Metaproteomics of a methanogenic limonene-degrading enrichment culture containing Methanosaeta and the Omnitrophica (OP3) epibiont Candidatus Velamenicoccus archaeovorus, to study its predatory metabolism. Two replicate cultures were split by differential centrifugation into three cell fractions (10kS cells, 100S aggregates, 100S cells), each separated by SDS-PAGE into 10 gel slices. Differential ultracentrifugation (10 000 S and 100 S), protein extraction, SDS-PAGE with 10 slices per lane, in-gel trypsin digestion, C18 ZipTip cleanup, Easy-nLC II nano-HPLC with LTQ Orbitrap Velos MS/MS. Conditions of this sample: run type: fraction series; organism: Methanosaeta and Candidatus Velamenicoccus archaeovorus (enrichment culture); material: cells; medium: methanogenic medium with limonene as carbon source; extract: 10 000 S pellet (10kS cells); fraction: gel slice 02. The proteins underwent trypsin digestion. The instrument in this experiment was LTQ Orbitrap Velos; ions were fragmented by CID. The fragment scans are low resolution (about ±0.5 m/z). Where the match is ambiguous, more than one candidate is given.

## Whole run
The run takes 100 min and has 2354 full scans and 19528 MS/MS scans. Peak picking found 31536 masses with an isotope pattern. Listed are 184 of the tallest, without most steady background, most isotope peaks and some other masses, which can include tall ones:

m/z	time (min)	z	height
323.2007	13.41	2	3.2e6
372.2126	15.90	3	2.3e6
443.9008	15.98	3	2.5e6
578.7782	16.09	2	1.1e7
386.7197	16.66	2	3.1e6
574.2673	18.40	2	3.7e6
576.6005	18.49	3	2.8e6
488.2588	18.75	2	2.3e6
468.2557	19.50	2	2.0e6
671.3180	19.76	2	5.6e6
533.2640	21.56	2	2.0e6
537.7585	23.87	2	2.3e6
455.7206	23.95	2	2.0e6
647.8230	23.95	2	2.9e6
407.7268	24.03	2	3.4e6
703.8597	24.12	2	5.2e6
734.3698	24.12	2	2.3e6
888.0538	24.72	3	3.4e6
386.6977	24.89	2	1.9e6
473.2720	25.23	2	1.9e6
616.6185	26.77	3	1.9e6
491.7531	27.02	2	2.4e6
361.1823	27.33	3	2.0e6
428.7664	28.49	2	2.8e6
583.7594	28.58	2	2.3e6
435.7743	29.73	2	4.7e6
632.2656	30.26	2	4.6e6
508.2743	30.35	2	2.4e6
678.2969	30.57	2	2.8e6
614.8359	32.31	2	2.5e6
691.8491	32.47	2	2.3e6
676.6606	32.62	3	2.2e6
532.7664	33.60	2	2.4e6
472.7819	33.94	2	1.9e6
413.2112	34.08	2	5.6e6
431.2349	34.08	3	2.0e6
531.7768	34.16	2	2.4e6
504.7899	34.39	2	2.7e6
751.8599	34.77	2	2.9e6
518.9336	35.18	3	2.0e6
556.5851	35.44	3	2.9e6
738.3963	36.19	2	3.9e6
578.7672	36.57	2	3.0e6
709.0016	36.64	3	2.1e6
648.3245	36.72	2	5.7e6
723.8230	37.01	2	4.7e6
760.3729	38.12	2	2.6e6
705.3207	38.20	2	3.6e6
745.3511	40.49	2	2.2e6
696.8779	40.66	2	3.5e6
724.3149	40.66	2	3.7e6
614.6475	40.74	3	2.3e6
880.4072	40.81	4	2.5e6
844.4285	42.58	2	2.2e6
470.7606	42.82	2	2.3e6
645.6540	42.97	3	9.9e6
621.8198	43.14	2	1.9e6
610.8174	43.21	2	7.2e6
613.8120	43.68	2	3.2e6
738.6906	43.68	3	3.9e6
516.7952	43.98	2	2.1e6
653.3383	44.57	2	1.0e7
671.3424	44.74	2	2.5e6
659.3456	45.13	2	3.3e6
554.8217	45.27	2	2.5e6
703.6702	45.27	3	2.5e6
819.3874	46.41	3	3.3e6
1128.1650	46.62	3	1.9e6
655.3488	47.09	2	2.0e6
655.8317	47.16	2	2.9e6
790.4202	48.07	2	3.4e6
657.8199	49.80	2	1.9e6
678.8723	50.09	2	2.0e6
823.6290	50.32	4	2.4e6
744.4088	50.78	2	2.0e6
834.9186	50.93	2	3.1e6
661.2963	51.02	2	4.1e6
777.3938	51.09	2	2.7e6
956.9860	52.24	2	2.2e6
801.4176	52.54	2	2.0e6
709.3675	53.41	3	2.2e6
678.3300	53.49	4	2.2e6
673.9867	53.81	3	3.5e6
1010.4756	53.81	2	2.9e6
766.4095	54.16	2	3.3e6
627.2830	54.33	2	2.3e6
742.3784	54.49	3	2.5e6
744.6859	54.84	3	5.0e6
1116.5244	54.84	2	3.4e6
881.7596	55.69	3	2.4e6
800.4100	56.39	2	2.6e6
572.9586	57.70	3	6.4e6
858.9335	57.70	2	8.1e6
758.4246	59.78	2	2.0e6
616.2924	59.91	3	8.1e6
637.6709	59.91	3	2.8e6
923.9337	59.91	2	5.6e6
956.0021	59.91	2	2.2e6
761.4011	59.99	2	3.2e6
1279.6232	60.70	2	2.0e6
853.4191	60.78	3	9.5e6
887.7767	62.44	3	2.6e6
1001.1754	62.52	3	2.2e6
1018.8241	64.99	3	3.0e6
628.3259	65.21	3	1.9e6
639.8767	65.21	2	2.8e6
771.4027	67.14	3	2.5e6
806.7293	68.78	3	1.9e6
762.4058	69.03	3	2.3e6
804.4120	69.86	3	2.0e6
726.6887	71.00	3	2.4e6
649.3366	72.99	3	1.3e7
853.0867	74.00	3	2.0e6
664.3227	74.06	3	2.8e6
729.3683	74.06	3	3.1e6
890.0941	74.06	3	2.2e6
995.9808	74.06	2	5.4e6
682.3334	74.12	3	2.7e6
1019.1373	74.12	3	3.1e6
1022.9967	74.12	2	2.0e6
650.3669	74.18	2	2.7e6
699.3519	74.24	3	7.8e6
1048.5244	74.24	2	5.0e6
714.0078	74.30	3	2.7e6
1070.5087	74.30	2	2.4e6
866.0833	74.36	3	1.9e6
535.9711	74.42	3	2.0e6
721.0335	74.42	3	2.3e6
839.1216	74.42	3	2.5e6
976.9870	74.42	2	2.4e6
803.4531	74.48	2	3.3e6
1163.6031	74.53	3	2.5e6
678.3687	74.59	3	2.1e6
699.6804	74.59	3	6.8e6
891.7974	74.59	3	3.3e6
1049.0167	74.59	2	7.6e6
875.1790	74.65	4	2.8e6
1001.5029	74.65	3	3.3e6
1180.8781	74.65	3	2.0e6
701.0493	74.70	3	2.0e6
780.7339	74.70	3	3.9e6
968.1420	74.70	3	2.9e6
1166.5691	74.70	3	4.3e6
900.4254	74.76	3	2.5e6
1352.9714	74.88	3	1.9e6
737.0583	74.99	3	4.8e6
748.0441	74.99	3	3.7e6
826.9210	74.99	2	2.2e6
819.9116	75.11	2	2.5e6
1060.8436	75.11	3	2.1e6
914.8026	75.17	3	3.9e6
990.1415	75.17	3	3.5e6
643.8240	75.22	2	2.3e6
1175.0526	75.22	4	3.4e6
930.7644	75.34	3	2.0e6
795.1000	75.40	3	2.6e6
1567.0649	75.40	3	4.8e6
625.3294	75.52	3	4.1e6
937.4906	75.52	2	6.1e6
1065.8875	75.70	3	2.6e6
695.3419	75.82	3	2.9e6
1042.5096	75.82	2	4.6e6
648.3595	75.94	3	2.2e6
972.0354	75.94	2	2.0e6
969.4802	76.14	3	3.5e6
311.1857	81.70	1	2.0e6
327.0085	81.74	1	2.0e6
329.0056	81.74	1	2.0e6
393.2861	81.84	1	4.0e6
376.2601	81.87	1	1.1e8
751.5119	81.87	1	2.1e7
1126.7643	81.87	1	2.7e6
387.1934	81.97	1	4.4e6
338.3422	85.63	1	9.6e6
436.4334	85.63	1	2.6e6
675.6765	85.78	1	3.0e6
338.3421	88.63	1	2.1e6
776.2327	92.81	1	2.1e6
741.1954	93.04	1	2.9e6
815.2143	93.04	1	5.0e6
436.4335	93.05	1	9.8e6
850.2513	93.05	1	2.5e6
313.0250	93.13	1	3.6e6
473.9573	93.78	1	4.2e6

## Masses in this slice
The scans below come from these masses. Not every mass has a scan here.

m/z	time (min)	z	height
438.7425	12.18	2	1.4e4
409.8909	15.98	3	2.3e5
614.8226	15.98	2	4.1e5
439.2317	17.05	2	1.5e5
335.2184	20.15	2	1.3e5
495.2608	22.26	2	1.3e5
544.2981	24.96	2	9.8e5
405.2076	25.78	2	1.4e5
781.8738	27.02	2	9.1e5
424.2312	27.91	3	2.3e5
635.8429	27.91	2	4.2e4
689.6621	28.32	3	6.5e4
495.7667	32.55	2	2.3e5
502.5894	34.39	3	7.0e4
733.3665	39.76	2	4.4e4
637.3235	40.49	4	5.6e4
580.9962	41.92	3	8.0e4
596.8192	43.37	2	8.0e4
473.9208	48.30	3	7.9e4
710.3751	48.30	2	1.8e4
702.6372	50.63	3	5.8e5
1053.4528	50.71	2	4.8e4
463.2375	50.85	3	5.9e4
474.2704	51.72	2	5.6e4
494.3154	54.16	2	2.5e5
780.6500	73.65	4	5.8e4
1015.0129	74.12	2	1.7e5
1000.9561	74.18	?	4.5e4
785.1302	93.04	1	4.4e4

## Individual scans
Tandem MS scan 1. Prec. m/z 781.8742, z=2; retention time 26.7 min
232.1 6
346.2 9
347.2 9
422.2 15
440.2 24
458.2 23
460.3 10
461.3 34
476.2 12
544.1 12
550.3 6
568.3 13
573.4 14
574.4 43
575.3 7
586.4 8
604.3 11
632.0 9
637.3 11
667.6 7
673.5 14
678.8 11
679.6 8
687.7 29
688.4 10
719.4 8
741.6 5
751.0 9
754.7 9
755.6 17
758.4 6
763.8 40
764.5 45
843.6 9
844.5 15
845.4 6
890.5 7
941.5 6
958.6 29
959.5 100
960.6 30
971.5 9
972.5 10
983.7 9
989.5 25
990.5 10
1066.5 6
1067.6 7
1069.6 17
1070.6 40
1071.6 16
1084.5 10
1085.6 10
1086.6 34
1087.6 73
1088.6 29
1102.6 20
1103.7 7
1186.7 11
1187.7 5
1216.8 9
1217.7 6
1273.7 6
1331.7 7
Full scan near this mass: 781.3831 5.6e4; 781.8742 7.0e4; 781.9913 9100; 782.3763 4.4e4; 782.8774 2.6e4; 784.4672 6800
Marked peaks: no assignments
Sequence: not identified

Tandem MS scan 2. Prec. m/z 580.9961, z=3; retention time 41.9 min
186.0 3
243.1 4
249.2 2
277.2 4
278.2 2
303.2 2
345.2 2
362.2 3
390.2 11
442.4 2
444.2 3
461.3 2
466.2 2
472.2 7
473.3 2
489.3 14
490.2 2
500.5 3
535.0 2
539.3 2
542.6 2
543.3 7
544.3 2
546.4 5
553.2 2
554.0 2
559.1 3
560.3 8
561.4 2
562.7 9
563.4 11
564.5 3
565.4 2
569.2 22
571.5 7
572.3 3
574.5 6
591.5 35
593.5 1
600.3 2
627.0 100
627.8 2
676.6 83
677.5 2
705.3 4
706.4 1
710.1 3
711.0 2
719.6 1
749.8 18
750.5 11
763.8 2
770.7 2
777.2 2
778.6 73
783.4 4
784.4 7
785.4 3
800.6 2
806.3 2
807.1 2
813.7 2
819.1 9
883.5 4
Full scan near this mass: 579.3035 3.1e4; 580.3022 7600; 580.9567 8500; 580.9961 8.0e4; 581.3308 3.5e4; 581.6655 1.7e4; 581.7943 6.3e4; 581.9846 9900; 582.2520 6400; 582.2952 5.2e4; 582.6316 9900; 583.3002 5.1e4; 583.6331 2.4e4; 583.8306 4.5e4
Marked peaks: {"y12^2": 627.0, "y13^2": 676.6, "y15^2": 778.6, "y11^2": 591.5, "y14^2": 749.8, "b5": 489.3, "b4": 390.2, "y10^2 or b12-18^2": 562.7, "b6": 560.3, "y7-17": 783.4, "b3": 243.1, "a4": 362.2, "b2": 186.0, "y7": 800.6, "a5": 461.3, "b6 iso1": 561.4, "b5 iso1": 490.2}
Sequence: NAGFVAGPNLSIKPTVR 99%

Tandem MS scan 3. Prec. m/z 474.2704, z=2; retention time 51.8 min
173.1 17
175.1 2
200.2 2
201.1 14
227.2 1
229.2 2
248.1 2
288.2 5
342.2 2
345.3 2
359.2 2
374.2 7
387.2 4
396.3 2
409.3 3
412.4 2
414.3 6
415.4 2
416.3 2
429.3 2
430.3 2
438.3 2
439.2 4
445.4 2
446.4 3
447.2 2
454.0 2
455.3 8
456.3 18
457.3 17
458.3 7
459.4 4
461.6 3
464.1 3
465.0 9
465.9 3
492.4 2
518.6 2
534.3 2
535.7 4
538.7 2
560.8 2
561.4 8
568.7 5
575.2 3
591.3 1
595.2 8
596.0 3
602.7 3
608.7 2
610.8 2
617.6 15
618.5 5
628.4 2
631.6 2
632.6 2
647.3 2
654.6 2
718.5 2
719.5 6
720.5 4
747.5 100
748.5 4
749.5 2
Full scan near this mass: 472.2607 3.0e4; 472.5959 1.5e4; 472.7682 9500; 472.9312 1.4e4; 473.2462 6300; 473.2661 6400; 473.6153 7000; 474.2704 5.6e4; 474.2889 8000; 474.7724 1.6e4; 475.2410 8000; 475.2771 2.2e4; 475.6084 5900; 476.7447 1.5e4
Marked peaks: {"y6": 747.5, "a2": 173.1, "b2": 201.1, "precursor-18^2": 465.0, "y5": 561.4, "y6^2": 374.2, "y4": 414.3, "y6 iso1": 748.5, "b3": 387.2, "b4": 534.3, "a3": 359.2, "y4 iso1": 415.4}
Sequence: TVWFGPLK 90%

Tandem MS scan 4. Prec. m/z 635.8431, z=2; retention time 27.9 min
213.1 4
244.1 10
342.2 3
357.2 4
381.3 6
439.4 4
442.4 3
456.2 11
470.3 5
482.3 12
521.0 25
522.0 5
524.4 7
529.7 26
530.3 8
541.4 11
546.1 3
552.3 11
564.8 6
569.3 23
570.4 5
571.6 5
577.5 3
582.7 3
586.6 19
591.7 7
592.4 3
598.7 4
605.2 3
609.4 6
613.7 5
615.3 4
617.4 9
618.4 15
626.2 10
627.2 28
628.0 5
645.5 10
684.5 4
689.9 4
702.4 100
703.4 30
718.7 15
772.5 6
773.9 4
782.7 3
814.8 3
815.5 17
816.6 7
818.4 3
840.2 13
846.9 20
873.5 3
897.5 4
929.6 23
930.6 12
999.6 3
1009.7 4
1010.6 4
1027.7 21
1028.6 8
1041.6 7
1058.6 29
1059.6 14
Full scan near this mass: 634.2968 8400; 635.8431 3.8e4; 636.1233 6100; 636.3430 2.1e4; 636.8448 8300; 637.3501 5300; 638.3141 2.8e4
Marked peaks: {"y6": 702.4, "y6 iso1": 703.4, "y9": 1058.6, "precursor-18^2": 627.2, "y9-18^2": 521.0, "y8": 929.6, "b5": 569.3, "b9": 1027.7, "y10^2": 586.6, "y7": 815.5, "y9 iso1": 1059.6, "y8 iso1": 930.6, "y4": 482.3, "a5": 541.4, "b5-17": 552.3, "b4": 456.2, "y2": 244.1, "y5": 645.5, "b9 iso1": 1028.6, "y9-17": 1041.6, "y7 iso1": 816.6, "y3": 381.3, "b6-17": 609.4, "b7-17": 772.5, "b5 iso1": 570.4, "b2": 213.1, "b9-18": 1009.7, "b4-17": 439.4, "y6-18": 684.5, "b3": 342.2, "b8-17": 873.5, "a9": 999.6}
Sequence: VLENIGYTHPK 99%

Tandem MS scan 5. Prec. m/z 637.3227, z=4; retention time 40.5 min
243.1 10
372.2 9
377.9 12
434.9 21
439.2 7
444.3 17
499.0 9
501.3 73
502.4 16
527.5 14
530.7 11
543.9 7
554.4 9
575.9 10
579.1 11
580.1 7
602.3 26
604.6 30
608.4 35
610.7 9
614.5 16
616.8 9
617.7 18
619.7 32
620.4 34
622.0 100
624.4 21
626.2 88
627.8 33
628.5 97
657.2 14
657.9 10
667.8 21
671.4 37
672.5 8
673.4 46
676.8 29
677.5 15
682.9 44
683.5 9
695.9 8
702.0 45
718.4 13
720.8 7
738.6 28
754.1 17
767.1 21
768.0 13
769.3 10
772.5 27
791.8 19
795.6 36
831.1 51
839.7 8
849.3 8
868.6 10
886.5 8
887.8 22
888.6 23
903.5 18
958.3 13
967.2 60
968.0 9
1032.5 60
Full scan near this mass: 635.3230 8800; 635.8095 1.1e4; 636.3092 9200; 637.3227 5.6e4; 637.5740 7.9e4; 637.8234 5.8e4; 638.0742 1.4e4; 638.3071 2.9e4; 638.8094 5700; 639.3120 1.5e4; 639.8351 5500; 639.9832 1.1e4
Marked peaks: {"b18^3": 626.2, "y5": 501.3, "b19^2": 967.2, "b16^2": 831.1, "b21^3": 702.0, "b20^3": 682.9, "y7": 671.4, "b15^2": 795.6, "b11^2": 608.4, "b13^2": 738.6, "y8": 772.5, "b17^2": 887.8, "b14^2": 767.1, "y4": 444.3, "y6": 614.5, "y5 iso1": 502.4, "b6": 718.4, "y9-18": 868.6, "y7 iso1": 672.5, "y9": 886.5, "a4": 439.2, "b10^2": 543.9, "b22^3": 720.8}
Sequence: VETHNHPSALEPYGGANTGIGGVIR 99%

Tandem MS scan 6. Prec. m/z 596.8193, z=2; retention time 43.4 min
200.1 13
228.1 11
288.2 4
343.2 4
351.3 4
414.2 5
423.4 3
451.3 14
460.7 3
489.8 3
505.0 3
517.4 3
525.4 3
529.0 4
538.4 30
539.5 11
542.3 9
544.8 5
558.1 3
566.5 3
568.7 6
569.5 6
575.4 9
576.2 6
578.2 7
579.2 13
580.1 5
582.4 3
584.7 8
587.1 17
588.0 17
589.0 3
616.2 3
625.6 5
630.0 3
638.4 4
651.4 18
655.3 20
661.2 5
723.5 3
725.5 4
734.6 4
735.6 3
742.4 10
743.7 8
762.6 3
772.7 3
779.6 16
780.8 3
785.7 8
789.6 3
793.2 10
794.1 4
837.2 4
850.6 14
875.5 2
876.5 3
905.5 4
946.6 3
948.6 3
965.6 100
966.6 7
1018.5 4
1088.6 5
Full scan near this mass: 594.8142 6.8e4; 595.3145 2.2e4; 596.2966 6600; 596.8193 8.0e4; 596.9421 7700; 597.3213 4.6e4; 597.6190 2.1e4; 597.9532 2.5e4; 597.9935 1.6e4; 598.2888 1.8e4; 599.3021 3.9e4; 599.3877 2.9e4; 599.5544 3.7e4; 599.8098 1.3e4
Marked peaks: {"y8": 965.6, "y4": 538.4, "b6": 655.3, "y5": 651.4, "precursor-18^2": 588.0, "y6": 779.6, "y7": 850.6, "y3": 451.3, "a2": 200.1, "b2": 228.1, "y4 iso1": 539.5, "b7": 742.4, "b5": 542.3, "y8 iso1": 966.6, "b4": 414.2, "b3": 343.2, "b8": 905.5, "y2": 288.2, "b9": 1018.5, "b7-17": 725.5, "b6-17": 638.4, "y6 iso1": 780.8, "y8-17": 948.6, "b5-17": 525.4}
Sequence: NIDAQISYLR 99%

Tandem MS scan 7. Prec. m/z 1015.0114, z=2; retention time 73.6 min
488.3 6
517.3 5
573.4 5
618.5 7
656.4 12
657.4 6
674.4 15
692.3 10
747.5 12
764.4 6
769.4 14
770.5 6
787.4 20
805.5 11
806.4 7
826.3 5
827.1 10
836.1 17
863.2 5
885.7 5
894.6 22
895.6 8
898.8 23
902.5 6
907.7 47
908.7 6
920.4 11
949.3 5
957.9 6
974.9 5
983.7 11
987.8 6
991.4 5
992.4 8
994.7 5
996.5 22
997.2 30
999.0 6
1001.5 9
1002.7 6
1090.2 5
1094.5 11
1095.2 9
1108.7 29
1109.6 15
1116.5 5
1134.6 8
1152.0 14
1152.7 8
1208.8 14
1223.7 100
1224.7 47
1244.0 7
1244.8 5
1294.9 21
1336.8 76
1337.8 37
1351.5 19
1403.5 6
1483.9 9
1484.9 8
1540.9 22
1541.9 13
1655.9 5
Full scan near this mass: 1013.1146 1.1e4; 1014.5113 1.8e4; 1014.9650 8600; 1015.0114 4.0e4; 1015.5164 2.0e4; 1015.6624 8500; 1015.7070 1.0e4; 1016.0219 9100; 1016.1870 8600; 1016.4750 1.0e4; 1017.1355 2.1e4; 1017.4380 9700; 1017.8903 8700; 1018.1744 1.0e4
Marked peaks: no assignments
Sequence: unassigned

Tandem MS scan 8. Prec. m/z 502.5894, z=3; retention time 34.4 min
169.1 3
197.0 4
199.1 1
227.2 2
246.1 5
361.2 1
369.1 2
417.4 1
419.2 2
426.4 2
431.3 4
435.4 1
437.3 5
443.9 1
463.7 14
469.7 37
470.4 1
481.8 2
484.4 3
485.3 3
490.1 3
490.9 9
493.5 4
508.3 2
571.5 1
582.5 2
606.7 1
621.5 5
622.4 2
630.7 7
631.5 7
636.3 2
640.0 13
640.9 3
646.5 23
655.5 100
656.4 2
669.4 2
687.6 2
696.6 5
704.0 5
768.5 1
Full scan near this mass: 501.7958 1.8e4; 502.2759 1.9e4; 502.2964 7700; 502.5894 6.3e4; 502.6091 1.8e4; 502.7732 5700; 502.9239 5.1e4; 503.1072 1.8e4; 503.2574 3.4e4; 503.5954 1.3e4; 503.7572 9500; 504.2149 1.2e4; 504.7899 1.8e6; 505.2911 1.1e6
Marked peaks: {"y11^2": 655.5, "y12^3": 469.7, "y11-18^2": 646.5, "y12-18^3": 463.7, "y12^2": 704.0, "b2": 197.0, "a2": 169.1, "y5": 669.4}
Sequence: VPPAYAHTPYFSR 95%

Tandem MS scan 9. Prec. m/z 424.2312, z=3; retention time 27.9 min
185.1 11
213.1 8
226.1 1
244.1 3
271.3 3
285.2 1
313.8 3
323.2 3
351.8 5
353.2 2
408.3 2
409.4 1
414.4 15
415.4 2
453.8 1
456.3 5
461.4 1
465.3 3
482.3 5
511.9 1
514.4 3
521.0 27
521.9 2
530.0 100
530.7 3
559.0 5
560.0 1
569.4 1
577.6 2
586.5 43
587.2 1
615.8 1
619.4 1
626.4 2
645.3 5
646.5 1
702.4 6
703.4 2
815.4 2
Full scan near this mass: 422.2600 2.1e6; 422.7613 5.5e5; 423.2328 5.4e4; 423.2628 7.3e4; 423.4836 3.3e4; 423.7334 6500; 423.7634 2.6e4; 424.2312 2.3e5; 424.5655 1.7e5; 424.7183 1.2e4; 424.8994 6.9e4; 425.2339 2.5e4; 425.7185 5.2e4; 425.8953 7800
Same neutral mass as scan 4, at another charge and at about the same time. Recurring here: scan 4's b2, y2, y4, y5, y6, y7 and y10^2.
Marked peaks: {"y9^2": 530.0, "y10^2": 586.5, "y9-18^2": 521.0, "a2": 185.1, "b2": 213.1, "y6": 702.4, "y6^2": 351.8, "y5": 645.3, "y4": 482.3, "y2": 244.1, "b6^2": 313.8, "b9^2": 514.4, "y5^2": 323.2, "y6 iso1": 703.4, "y7": 815.4, "y5 iso1": 646.5}
Sequence: VLENIGYTHPK 99%

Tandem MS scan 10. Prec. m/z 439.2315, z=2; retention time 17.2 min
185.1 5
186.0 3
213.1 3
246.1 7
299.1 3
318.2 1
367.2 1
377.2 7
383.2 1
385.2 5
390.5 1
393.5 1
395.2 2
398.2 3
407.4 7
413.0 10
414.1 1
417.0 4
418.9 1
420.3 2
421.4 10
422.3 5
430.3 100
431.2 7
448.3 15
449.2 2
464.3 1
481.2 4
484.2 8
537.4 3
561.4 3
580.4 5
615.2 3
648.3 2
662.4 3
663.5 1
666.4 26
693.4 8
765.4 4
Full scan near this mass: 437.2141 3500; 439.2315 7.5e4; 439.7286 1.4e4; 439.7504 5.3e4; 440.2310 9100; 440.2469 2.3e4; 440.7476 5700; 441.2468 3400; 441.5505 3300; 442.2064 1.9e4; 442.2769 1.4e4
Marked peaks: {"y4": 448.3, "b5-17": 484.2, "y3": 377.2, "y2": 246.1, "b6-17": 615.2, "y5": 561.4, "y6": 662.4, "b3-18": 299.1, "y4 iso1": 449.2, "y6 iso1": 663.5}
Sequence: QSTIAMAR 99%

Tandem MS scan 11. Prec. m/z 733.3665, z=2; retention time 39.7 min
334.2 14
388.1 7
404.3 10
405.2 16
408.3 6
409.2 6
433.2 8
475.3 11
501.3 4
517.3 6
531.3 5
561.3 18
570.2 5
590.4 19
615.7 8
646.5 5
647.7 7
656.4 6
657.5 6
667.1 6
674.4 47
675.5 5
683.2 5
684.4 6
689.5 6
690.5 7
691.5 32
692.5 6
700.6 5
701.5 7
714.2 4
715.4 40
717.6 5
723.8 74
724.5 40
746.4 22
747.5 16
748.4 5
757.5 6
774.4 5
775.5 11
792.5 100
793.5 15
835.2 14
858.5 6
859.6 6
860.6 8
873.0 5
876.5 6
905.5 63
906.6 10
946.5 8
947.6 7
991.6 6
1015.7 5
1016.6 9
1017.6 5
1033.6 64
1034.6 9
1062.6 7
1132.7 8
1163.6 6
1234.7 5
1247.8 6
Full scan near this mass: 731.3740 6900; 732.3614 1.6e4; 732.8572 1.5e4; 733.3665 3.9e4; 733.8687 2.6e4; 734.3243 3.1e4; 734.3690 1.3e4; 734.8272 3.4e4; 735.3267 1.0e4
Marked peaks: {"y8": 792.5, "y10": 1033.6, "y9": 905.5, "b6": 674.4, "precursor-18^2": 724.5, "y7": 691.5, "y6": 590.4, "b5": 561.3, "a4": 405.2, "y8 iso1": 793.5, "b3": 334.2, "y5": 475.3, "b7": 775.5, "y4": 404.3, "y9 iso1": 906.6, "y10 iso1": 1034.6, "y10-17": 1016.6, "b4": 433.2, "y11": 1132.7, "b10": 1062.6, "b8": 876.5, "y7 iso1": 692.5, "b6-17": 657.5, "y12": 1247.8, "b8-17": 859.6, "b11": 1163.6, "b8-18": 858.5, "b7-18": 757.5, "b9": 991.6, "b6-18": 656.4, "y10^2": 517.3, "a6": 646.5, "b12": 1234.7, "y10-17 iso1": 1017.6, "y10-18": 1015.7, "b6 iso1": 675.5, "y8-18": 774.4}
Sequence: FADVQITTDATAGR 99%

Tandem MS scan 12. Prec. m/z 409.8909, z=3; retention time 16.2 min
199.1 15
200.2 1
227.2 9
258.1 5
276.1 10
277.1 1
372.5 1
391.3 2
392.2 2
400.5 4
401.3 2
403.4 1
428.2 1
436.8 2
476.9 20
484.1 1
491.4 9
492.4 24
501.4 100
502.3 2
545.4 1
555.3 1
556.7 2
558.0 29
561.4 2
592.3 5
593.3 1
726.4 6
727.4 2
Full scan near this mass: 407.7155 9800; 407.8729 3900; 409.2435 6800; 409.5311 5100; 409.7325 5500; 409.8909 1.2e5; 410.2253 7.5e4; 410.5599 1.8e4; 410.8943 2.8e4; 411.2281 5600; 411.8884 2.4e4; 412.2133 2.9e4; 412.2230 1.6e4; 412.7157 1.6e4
Marked peaks: {"y9^2": 501.4, "y10^2": 558.0, "y9-18^2": 492.4, "b9^2": 476.9, "a2": 199.1, "y2": 276.1, "b2": 227.2, "y7-18": 726.4, "y2-18": 258.1, "y8^2": 436.8, "y7-18 iso1": 727.4}
Sequence: LIEQAKGPDEK 99%

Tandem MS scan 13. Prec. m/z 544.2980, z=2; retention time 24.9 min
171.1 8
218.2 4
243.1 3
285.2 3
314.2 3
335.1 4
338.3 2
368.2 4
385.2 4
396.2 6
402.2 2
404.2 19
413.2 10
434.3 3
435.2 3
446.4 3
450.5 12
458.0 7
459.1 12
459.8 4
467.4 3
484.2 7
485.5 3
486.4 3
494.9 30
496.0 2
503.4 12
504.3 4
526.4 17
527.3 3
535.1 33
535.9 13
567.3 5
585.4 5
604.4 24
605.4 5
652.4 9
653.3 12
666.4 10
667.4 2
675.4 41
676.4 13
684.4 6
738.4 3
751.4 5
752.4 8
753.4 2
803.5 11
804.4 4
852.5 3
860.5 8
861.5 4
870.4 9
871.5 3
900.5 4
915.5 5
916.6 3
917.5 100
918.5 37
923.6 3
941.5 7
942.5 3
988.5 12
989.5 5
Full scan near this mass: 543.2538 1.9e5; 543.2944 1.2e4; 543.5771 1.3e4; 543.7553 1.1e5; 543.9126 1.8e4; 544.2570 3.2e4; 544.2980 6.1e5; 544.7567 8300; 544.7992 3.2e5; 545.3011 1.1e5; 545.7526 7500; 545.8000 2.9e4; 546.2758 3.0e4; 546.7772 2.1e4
Marked peaks: {"y9": 917.5, "y6": 675.4, "y9 iso1": 918.5, "precursor-18^2": 535.1, "y10^2": 494.9, "y5": 604.4, "y3": 404.2, "y6 iso1": 676.4, "y10": 988.5, "y4": 503.4, "y9^2": 459.1, "y7": 803.5, "b5": 413.2, "b8-18": 666.4, "b9": 870.4, "b2": 171.1, "y8": 860.5, "b10": 941.5, "b6": 484.2, "b8": 684.4, "b5-17": 396.2, "y5 iso1": 605.4, "y10 iso1": 989.5, "b7-18": 567.3, "b7": 585.4, "y2": 218.2, "y9-17": 900.5, "y8 iso1": 861.5, "y4 iso1": 504.3, "y7 iso1": 804.4, "b9 iso1": 871.5, "b9-18": 852.5, "b10-18": 923.6, "b4": 285.2, "b10 iso1": 942.5, "y7^2": 402.2, "y6^2": 338.3}
Sequence: VAGGQATVWAK 99%

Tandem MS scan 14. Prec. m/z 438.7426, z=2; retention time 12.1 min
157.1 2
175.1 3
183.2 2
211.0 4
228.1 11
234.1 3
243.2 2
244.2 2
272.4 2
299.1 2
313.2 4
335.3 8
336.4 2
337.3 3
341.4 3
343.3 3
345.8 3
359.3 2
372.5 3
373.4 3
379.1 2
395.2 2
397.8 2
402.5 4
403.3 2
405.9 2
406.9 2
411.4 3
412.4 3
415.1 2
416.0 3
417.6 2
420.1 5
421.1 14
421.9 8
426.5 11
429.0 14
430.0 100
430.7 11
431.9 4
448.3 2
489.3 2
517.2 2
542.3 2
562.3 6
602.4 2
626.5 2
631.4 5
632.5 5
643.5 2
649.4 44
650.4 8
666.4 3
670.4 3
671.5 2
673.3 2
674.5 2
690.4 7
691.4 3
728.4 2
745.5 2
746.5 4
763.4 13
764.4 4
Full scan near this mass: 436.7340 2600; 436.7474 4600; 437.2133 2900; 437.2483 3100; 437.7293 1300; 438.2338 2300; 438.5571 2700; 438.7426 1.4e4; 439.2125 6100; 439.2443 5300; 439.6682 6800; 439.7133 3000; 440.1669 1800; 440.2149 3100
Marked peaks: {"precursor-18^2": 430.0, "y6": 649.4, "b4": 429.0, "y7": 763.4, "b2": 228.1, "y6 iso1": 650.4, "y3": 335.3, "y5": 562.3, "y6-18": 631.4, "y7-17": 746.5, "y7 iso1": 764.4, "b2-17": 211.0, "y2": 234.1, "y7-18": 745.5, "b6-17": 626.5}
Sequence: INSNITSK 99%

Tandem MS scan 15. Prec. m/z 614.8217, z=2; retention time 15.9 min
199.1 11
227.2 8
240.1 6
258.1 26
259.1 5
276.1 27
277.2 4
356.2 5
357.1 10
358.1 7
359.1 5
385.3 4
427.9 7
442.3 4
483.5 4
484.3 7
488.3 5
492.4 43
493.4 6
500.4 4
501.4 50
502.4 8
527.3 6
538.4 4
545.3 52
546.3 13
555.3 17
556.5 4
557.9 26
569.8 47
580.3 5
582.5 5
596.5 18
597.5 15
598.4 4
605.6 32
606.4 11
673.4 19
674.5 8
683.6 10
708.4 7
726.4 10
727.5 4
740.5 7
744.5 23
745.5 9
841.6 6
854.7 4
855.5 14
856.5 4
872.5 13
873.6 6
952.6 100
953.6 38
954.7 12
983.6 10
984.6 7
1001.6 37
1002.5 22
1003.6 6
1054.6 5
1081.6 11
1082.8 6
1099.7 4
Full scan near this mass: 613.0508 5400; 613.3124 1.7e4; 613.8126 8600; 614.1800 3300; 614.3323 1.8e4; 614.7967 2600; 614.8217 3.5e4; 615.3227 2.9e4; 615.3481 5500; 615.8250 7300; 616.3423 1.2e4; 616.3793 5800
Marked peaks: {"b9": 952.6, "y5": 545.3, "y9^2": 501.4, "y9-18^2": 492.4, "b9 iso1": 953.6, "y9": 1001.6, "precursor-18^2": 605.6, "y2": 276.1, "y10^2": 557.9, "y7": 744.5, "y9 iso1": 1002.5, "y6": 673.4, "b5": 555.3, "y8-17": 855.5, "y5 iso1": 546.3, "y8": 872.5, "a2": 199.1, "b10": 1081.6, "y9-18": 983.6, "y7-18": 726.4, "b6": 683.6, "y7 iso1": 745.5, "b2": 227.2, "y6 iso1": 674.5, "b7": 740.5, "y9-18 iso1": 984.6, "b4": 484.3, "b10 iso1": 1082.8, "y8 iso1": 873.6, "y5-18": 527.3, "b3": 356.2, "y4": 488.3, "b5-17": 538.4, "y8-17 iso1": 856.5, "b5 iso1": 556.5}
Sequence: LIEQAKGPDEK as its M+1 isotope 90%

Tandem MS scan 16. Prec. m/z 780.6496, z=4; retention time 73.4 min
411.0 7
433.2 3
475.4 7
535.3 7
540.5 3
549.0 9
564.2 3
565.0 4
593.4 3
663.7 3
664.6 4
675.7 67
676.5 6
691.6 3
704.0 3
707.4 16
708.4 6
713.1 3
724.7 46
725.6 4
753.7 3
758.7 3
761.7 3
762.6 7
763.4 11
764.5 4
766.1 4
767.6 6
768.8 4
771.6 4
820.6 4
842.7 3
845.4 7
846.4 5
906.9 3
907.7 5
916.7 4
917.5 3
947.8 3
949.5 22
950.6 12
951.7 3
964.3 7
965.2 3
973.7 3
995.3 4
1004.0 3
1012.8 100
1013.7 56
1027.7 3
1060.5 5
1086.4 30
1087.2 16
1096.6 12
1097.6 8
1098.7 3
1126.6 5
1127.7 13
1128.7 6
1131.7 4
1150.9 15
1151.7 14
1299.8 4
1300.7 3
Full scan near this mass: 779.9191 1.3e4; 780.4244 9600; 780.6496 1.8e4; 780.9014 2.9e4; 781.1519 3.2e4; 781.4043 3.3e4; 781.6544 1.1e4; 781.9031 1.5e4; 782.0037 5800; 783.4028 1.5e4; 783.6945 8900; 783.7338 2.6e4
Marked peaks: {"y19^2": 1012.8, "y19^3": 675.7, "y20^3": 724.7, "y20^2": 1086.4, "b9": 949.5, "b7": 707.4, "y21^2": 1150.9, "b9 iso1": 950.6, "b10": 1096.6, "b10^2": 549.0, "b10 iso1": 1097.6, "b7 iso1": 708.4, "y24^2": 1299.8, "b8": 820.6, "b6": 593.4}
Sequence: HVTLAANIEFPDEIPSVLEHGADGVGLYR 90%

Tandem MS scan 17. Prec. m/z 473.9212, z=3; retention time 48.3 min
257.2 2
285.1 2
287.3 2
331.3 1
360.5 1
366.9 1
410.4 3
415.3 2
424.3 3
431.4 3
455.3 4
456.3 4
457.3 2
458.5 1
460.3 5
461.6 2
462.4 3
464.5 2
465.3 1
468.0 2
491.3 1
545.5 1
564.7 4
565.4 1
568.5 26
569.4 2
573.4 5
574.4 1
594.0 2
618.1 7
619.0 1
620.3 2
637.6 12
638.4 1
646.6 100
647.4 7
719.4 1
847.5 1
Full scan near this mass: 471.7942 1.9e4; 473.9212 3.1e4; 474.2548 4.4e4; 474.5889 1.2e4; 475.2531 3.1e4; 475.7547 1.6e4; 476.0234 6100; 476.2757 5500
Marked peaks: {"y12^2": 646.6, "y10^2": 568.5, "b13^2 or y12-18^2": 637.6, "y11^2": 618.1, "y5": 573.4, "y4": 460.3, "y12^3": 431.4, "b9^2": 424.3, "a4": 257.2, "y5 iso1": 574.4}
Sequence: GAGVDKDGFLEALK 99%

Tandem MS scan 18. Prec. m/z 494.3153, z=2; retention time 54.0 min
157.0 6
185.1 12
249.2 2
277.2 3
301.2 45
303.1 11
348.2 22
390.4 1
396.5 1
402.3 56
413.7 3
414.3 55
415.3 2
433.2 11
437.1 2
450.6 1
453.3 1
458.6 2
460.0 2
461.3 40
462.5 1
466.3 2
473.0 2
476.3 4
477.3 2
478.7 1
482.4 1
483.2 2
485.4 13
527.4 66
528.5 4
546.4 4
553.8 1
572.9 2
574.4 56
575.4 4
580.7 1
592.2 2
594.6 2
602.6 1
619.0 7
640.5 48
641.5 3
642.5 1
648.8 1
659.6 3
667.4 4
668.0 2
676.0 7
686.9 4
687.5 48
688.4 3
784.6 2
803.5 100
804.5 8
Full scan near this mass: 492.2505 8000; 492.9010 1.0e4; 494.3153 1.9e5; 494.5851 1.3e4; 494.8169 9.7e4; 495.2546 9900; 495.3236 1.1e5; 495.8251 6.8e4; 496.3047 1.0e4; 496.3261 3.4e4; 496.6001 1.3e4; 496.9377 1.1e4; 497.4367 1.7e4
Marked peaks: {"y7": 803.5, "y5": 527.4, "b5": 574.4, "y7^2": 402.3, "y4": 414.3, "b6": 687.5, "y6": 640.5, "y3": 301.2, "b4": 461.3, "b3": 348.2, "precursor-18^2": 485.4, "b2": 185.1, "a4": 433.2, "y7 iso1": 804.5, "a2": 157.0, "a5": 546.4, "b5 iso1": 575.4, "y5 iso1": 528.5, "b6 iso1": 688.4, "y6 iso1": 641.5, "y4 iso1": 415.3}
Sequence: ALYLILPGK 99%

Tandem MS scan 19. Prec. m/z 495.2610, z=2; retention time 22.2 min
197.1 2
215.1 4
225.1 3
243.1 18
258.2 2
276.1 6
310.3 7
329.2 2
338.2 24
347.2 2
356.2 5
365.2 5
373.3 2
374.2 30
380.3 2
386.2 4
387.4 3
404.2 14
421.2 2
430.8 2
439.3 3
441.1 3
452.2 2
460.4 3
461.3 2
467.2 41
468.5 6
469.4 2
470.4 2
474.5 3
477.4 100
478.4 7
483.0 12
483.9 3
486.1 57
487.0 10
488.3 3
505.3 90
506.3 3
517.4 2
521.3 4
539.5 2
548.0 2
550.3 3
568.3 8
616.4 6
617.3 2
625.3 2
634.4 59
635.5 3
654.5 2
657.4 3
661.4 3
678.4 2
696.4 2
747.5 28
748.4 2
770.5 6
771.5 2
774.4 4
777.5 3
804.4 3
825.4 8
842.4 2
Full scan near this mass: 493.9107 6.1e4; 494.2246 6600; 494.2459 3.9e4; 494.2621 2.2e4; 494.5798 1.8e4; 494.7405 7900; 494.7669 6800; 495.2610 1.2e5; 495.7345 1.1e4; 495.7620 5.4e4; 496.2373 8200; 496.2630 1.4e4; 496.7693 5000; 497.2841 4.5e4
Marked peaks: {"y4": 505.3, "y5": 634.4, "precursor-18^2": 486.1, "b4-18": 467.2, "y6^2": 374.2, "y6": 747.5, "b3-18": 338.2, "b2": 243.1, "y3": 404.2, "b5-18": 568.3, "b7-18": 825.4, "y2": 276.1, "y5-18": 616.4, "b3": 356.2, "a2": 215.1, "y3-18": 386.2, "y5 iso1": 635.5, "y4 iso1": 506.3, "b2-18": 225.1, "y4-17": 488.3, "y2-18": 258.2, "y6 iso1": 748.4, "y7^2": 430.8, "b6-18": 696.4}
Sequence: ELLETQEK 99%

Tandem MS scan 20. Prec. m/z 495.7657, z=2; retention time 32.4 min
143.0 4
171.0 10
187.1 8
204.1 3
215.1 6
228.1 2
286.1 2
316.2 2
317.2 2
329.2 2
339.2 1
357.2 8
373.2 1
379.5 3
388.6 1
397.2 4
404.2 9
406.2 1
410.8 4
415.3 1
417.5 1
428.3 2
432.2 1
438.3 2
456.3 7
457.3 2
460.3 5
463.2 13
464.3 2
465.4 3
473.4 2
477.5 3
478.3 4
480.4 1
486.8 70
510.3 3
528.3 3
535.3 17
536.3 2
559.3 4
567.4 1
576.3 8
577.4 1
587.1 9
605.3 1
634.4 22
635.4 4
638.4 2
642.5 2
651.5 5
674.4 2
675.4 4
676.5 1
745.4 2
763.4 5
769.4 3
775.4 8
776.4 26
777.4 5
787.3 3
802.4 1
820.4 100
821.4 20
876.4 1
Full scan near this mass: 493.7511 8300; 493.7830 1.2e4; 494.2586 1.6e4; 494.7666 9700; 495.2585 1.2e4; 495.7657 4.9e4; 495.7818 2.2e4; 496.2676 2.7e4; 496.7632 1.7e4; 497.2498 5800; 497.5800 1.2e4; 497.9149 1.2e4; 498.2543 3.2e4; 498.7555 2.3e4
Marked peaks: {"y8": 820.4, "precursor-18^2": 486.8, "y6": 634.4, "y8 iso1": 821.4, "y5": 535.3, "b2": 171.0, "y4": 404.2, "b6": 587.1, "y2-17": 187.1, "b4": 357.2, "b5": 456.3, "y9^2": 460.3, "y7": 763.4, "y8^2": 410.8, "a6": 559.3, "y6 iso1": 635.4, "y2": 204.1, "b8": 787.3, "b8-18": 769.4, "a5": 428.3, "y5 iso1": 536.3, "y7-18": 745.4, "b5-18": 438.3, "b5 iso1": 457.3}
Sequence: AVGEVMSIGK 99%

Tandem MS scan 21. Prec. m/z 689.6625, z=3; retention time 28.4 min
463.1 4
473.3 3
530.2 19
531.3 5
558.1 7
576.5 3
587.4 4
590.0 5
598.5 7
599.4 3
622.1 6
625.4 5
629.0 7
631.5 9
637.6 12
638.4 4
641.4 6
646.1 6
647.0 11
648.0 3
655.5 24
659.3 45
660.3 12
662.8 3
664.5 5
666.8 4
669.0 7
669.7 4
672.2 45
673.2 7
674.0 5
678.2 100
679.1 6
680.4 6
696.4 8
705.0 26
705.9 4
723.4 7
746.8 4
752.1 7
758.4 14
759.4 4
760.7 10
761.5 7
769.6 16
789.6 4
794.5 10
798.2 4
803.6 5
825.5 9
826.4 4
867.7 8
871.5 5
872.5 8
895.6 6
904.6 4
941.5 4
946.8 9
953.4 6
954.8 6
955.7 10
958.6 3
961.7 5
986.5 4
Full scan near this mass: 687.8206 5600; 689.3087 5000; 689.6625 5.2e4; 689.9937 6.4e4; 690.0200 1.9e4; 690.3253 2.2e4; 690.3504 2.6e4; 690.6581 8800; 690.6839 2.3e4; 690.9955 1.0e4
Marked peaks: {"y12^2": 678.2, "y6": 659.3, "b13^2": 705.0, "b12^2": 655.5, "y5": 530.2, "b14^2": 769.6, "y7": 758.4, "y6 iso1": 660.3, "b8": 825.5, "y8": 872.5, "b9": 953.4, "y5 iso1": 531.3, "b6": 625.4, "y7 iso1": 759.4, "y9": 986.5, "b8 iso1": 826.4, "y4": 473.3}
Sequence: GTTDLHSIQQNNVEGPNDK 99%

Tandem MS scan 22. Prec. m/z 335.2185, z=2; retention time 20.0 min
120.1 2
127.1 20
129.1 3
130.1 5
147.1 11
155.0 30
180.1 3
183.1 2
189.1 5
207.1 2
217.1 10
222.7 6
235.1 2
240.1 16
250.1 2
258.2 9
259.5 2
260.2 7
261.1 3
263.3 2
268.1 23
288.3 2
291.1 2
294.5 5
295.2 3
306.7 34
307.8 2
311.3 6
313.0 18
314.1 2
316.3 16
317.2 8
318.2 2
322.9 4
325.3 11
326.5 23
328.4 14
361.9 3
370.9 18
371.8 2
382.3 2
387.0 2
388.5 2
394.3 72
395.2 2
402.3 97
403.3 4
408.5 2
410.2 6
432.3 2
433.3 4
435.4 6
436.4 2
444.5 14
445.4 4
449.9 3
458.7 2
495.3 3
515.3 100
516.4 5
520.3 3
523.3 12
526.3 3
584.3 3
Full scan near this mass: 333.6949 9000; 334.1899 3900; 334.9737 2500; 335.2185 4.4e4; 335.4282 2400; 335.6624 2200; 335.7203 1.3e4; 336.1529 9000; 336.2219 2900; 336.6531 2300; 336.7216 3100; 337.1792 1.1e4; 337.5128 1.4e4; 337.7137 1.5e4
Marked peaks: {"y5": 515.3, "y4": 402.3, "y6^2": 306.7, "b2": 155.0, "b3": 268.1, "a2": 127.1, "a3": 240.1, "b6": 523.3, "y1": 147.1, "y5^2": 258.2, "y2": 260.2, "b5": 410.2, "y5 iso1": 516.4, "y1-17": 130.1, "y4 iso1": 403.3, "a6": 495.3, "y1-18": 129.1}
Sequence: GPIAAIK 98%

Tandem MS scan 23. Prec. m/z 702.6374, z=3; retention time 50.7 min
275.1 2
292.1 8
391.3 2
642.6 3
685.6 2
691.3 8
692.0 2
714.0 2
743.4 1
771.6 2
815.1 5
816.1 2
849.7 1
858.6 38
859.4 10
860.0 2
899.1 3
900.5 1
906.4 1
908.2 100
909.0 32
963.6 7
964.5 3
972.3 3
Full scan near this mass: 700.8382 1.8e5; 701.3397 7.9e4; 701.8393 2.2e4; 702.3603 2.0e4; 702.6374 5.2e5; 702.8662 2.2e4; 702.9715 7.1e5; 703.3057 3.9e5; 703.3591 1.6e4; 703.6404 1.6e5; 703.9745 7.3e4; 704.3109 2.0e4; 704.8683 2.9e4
Marked peaks: {"y15^2": 908.2, "y14^2": 858.6, "b2": 292.1, "y13^2": 815.1, "y15-18^2": 899.1, "b3": 391.3, "y11^2": 714.0, "y12^2": 771.6, "y7": 906.4, "y6": 743.4, "b8": 900.5}
Sequence: YQVSSDGYNWYWHDGTK 99%

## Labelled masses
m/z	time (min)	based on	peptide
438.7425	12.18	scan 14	INSNITSK
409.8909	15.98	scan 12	LIEQAKGPDEK
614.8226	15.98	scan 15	LIEQAKGPDEK as its M+1 isotope
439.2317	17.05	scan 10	QSTIAMAR
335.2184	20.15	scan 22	GPIAAIK
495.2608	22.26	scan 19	ELLETQEK
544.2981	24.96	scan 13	VAGGQATVWAK
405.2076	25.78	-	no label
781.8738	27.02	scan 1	no label
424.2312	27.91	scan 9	VLENIGYTHPK
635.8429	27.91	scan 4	VLENIGYTHPK
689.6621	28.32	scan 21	GTTDLHSIQQNNVEGPNDK
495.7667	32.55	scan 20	AVGEVMSIGK
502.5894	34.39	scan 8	VPPAYAHTPYFSR
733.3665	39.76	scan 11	FADVQITTDATAGR
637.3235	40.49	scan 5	VETHNHPSALEPYGGANTGIGGVIR
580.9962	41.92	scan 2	NAGFVAGPNLSIKPTVR
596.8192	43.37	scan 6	NIDAQISYLR
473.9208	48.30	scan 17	GAGVDKDGFLEALK
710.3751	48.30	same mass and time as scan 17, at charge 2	GAGVDKDGFLEALK
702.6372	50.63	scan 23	YQVSSDGYNWYWHDGTK
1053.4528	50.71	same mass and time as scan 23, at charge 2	YQVSSDGYNWYWHDGTK
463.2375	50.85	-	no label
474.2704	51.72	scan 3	TVWFGPLK
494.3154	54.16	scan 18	ALYLILPGK
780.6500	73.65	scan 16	HVTLAANIEFPDEIPSVLEHGADGVGLYR
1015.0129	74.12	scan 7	no label
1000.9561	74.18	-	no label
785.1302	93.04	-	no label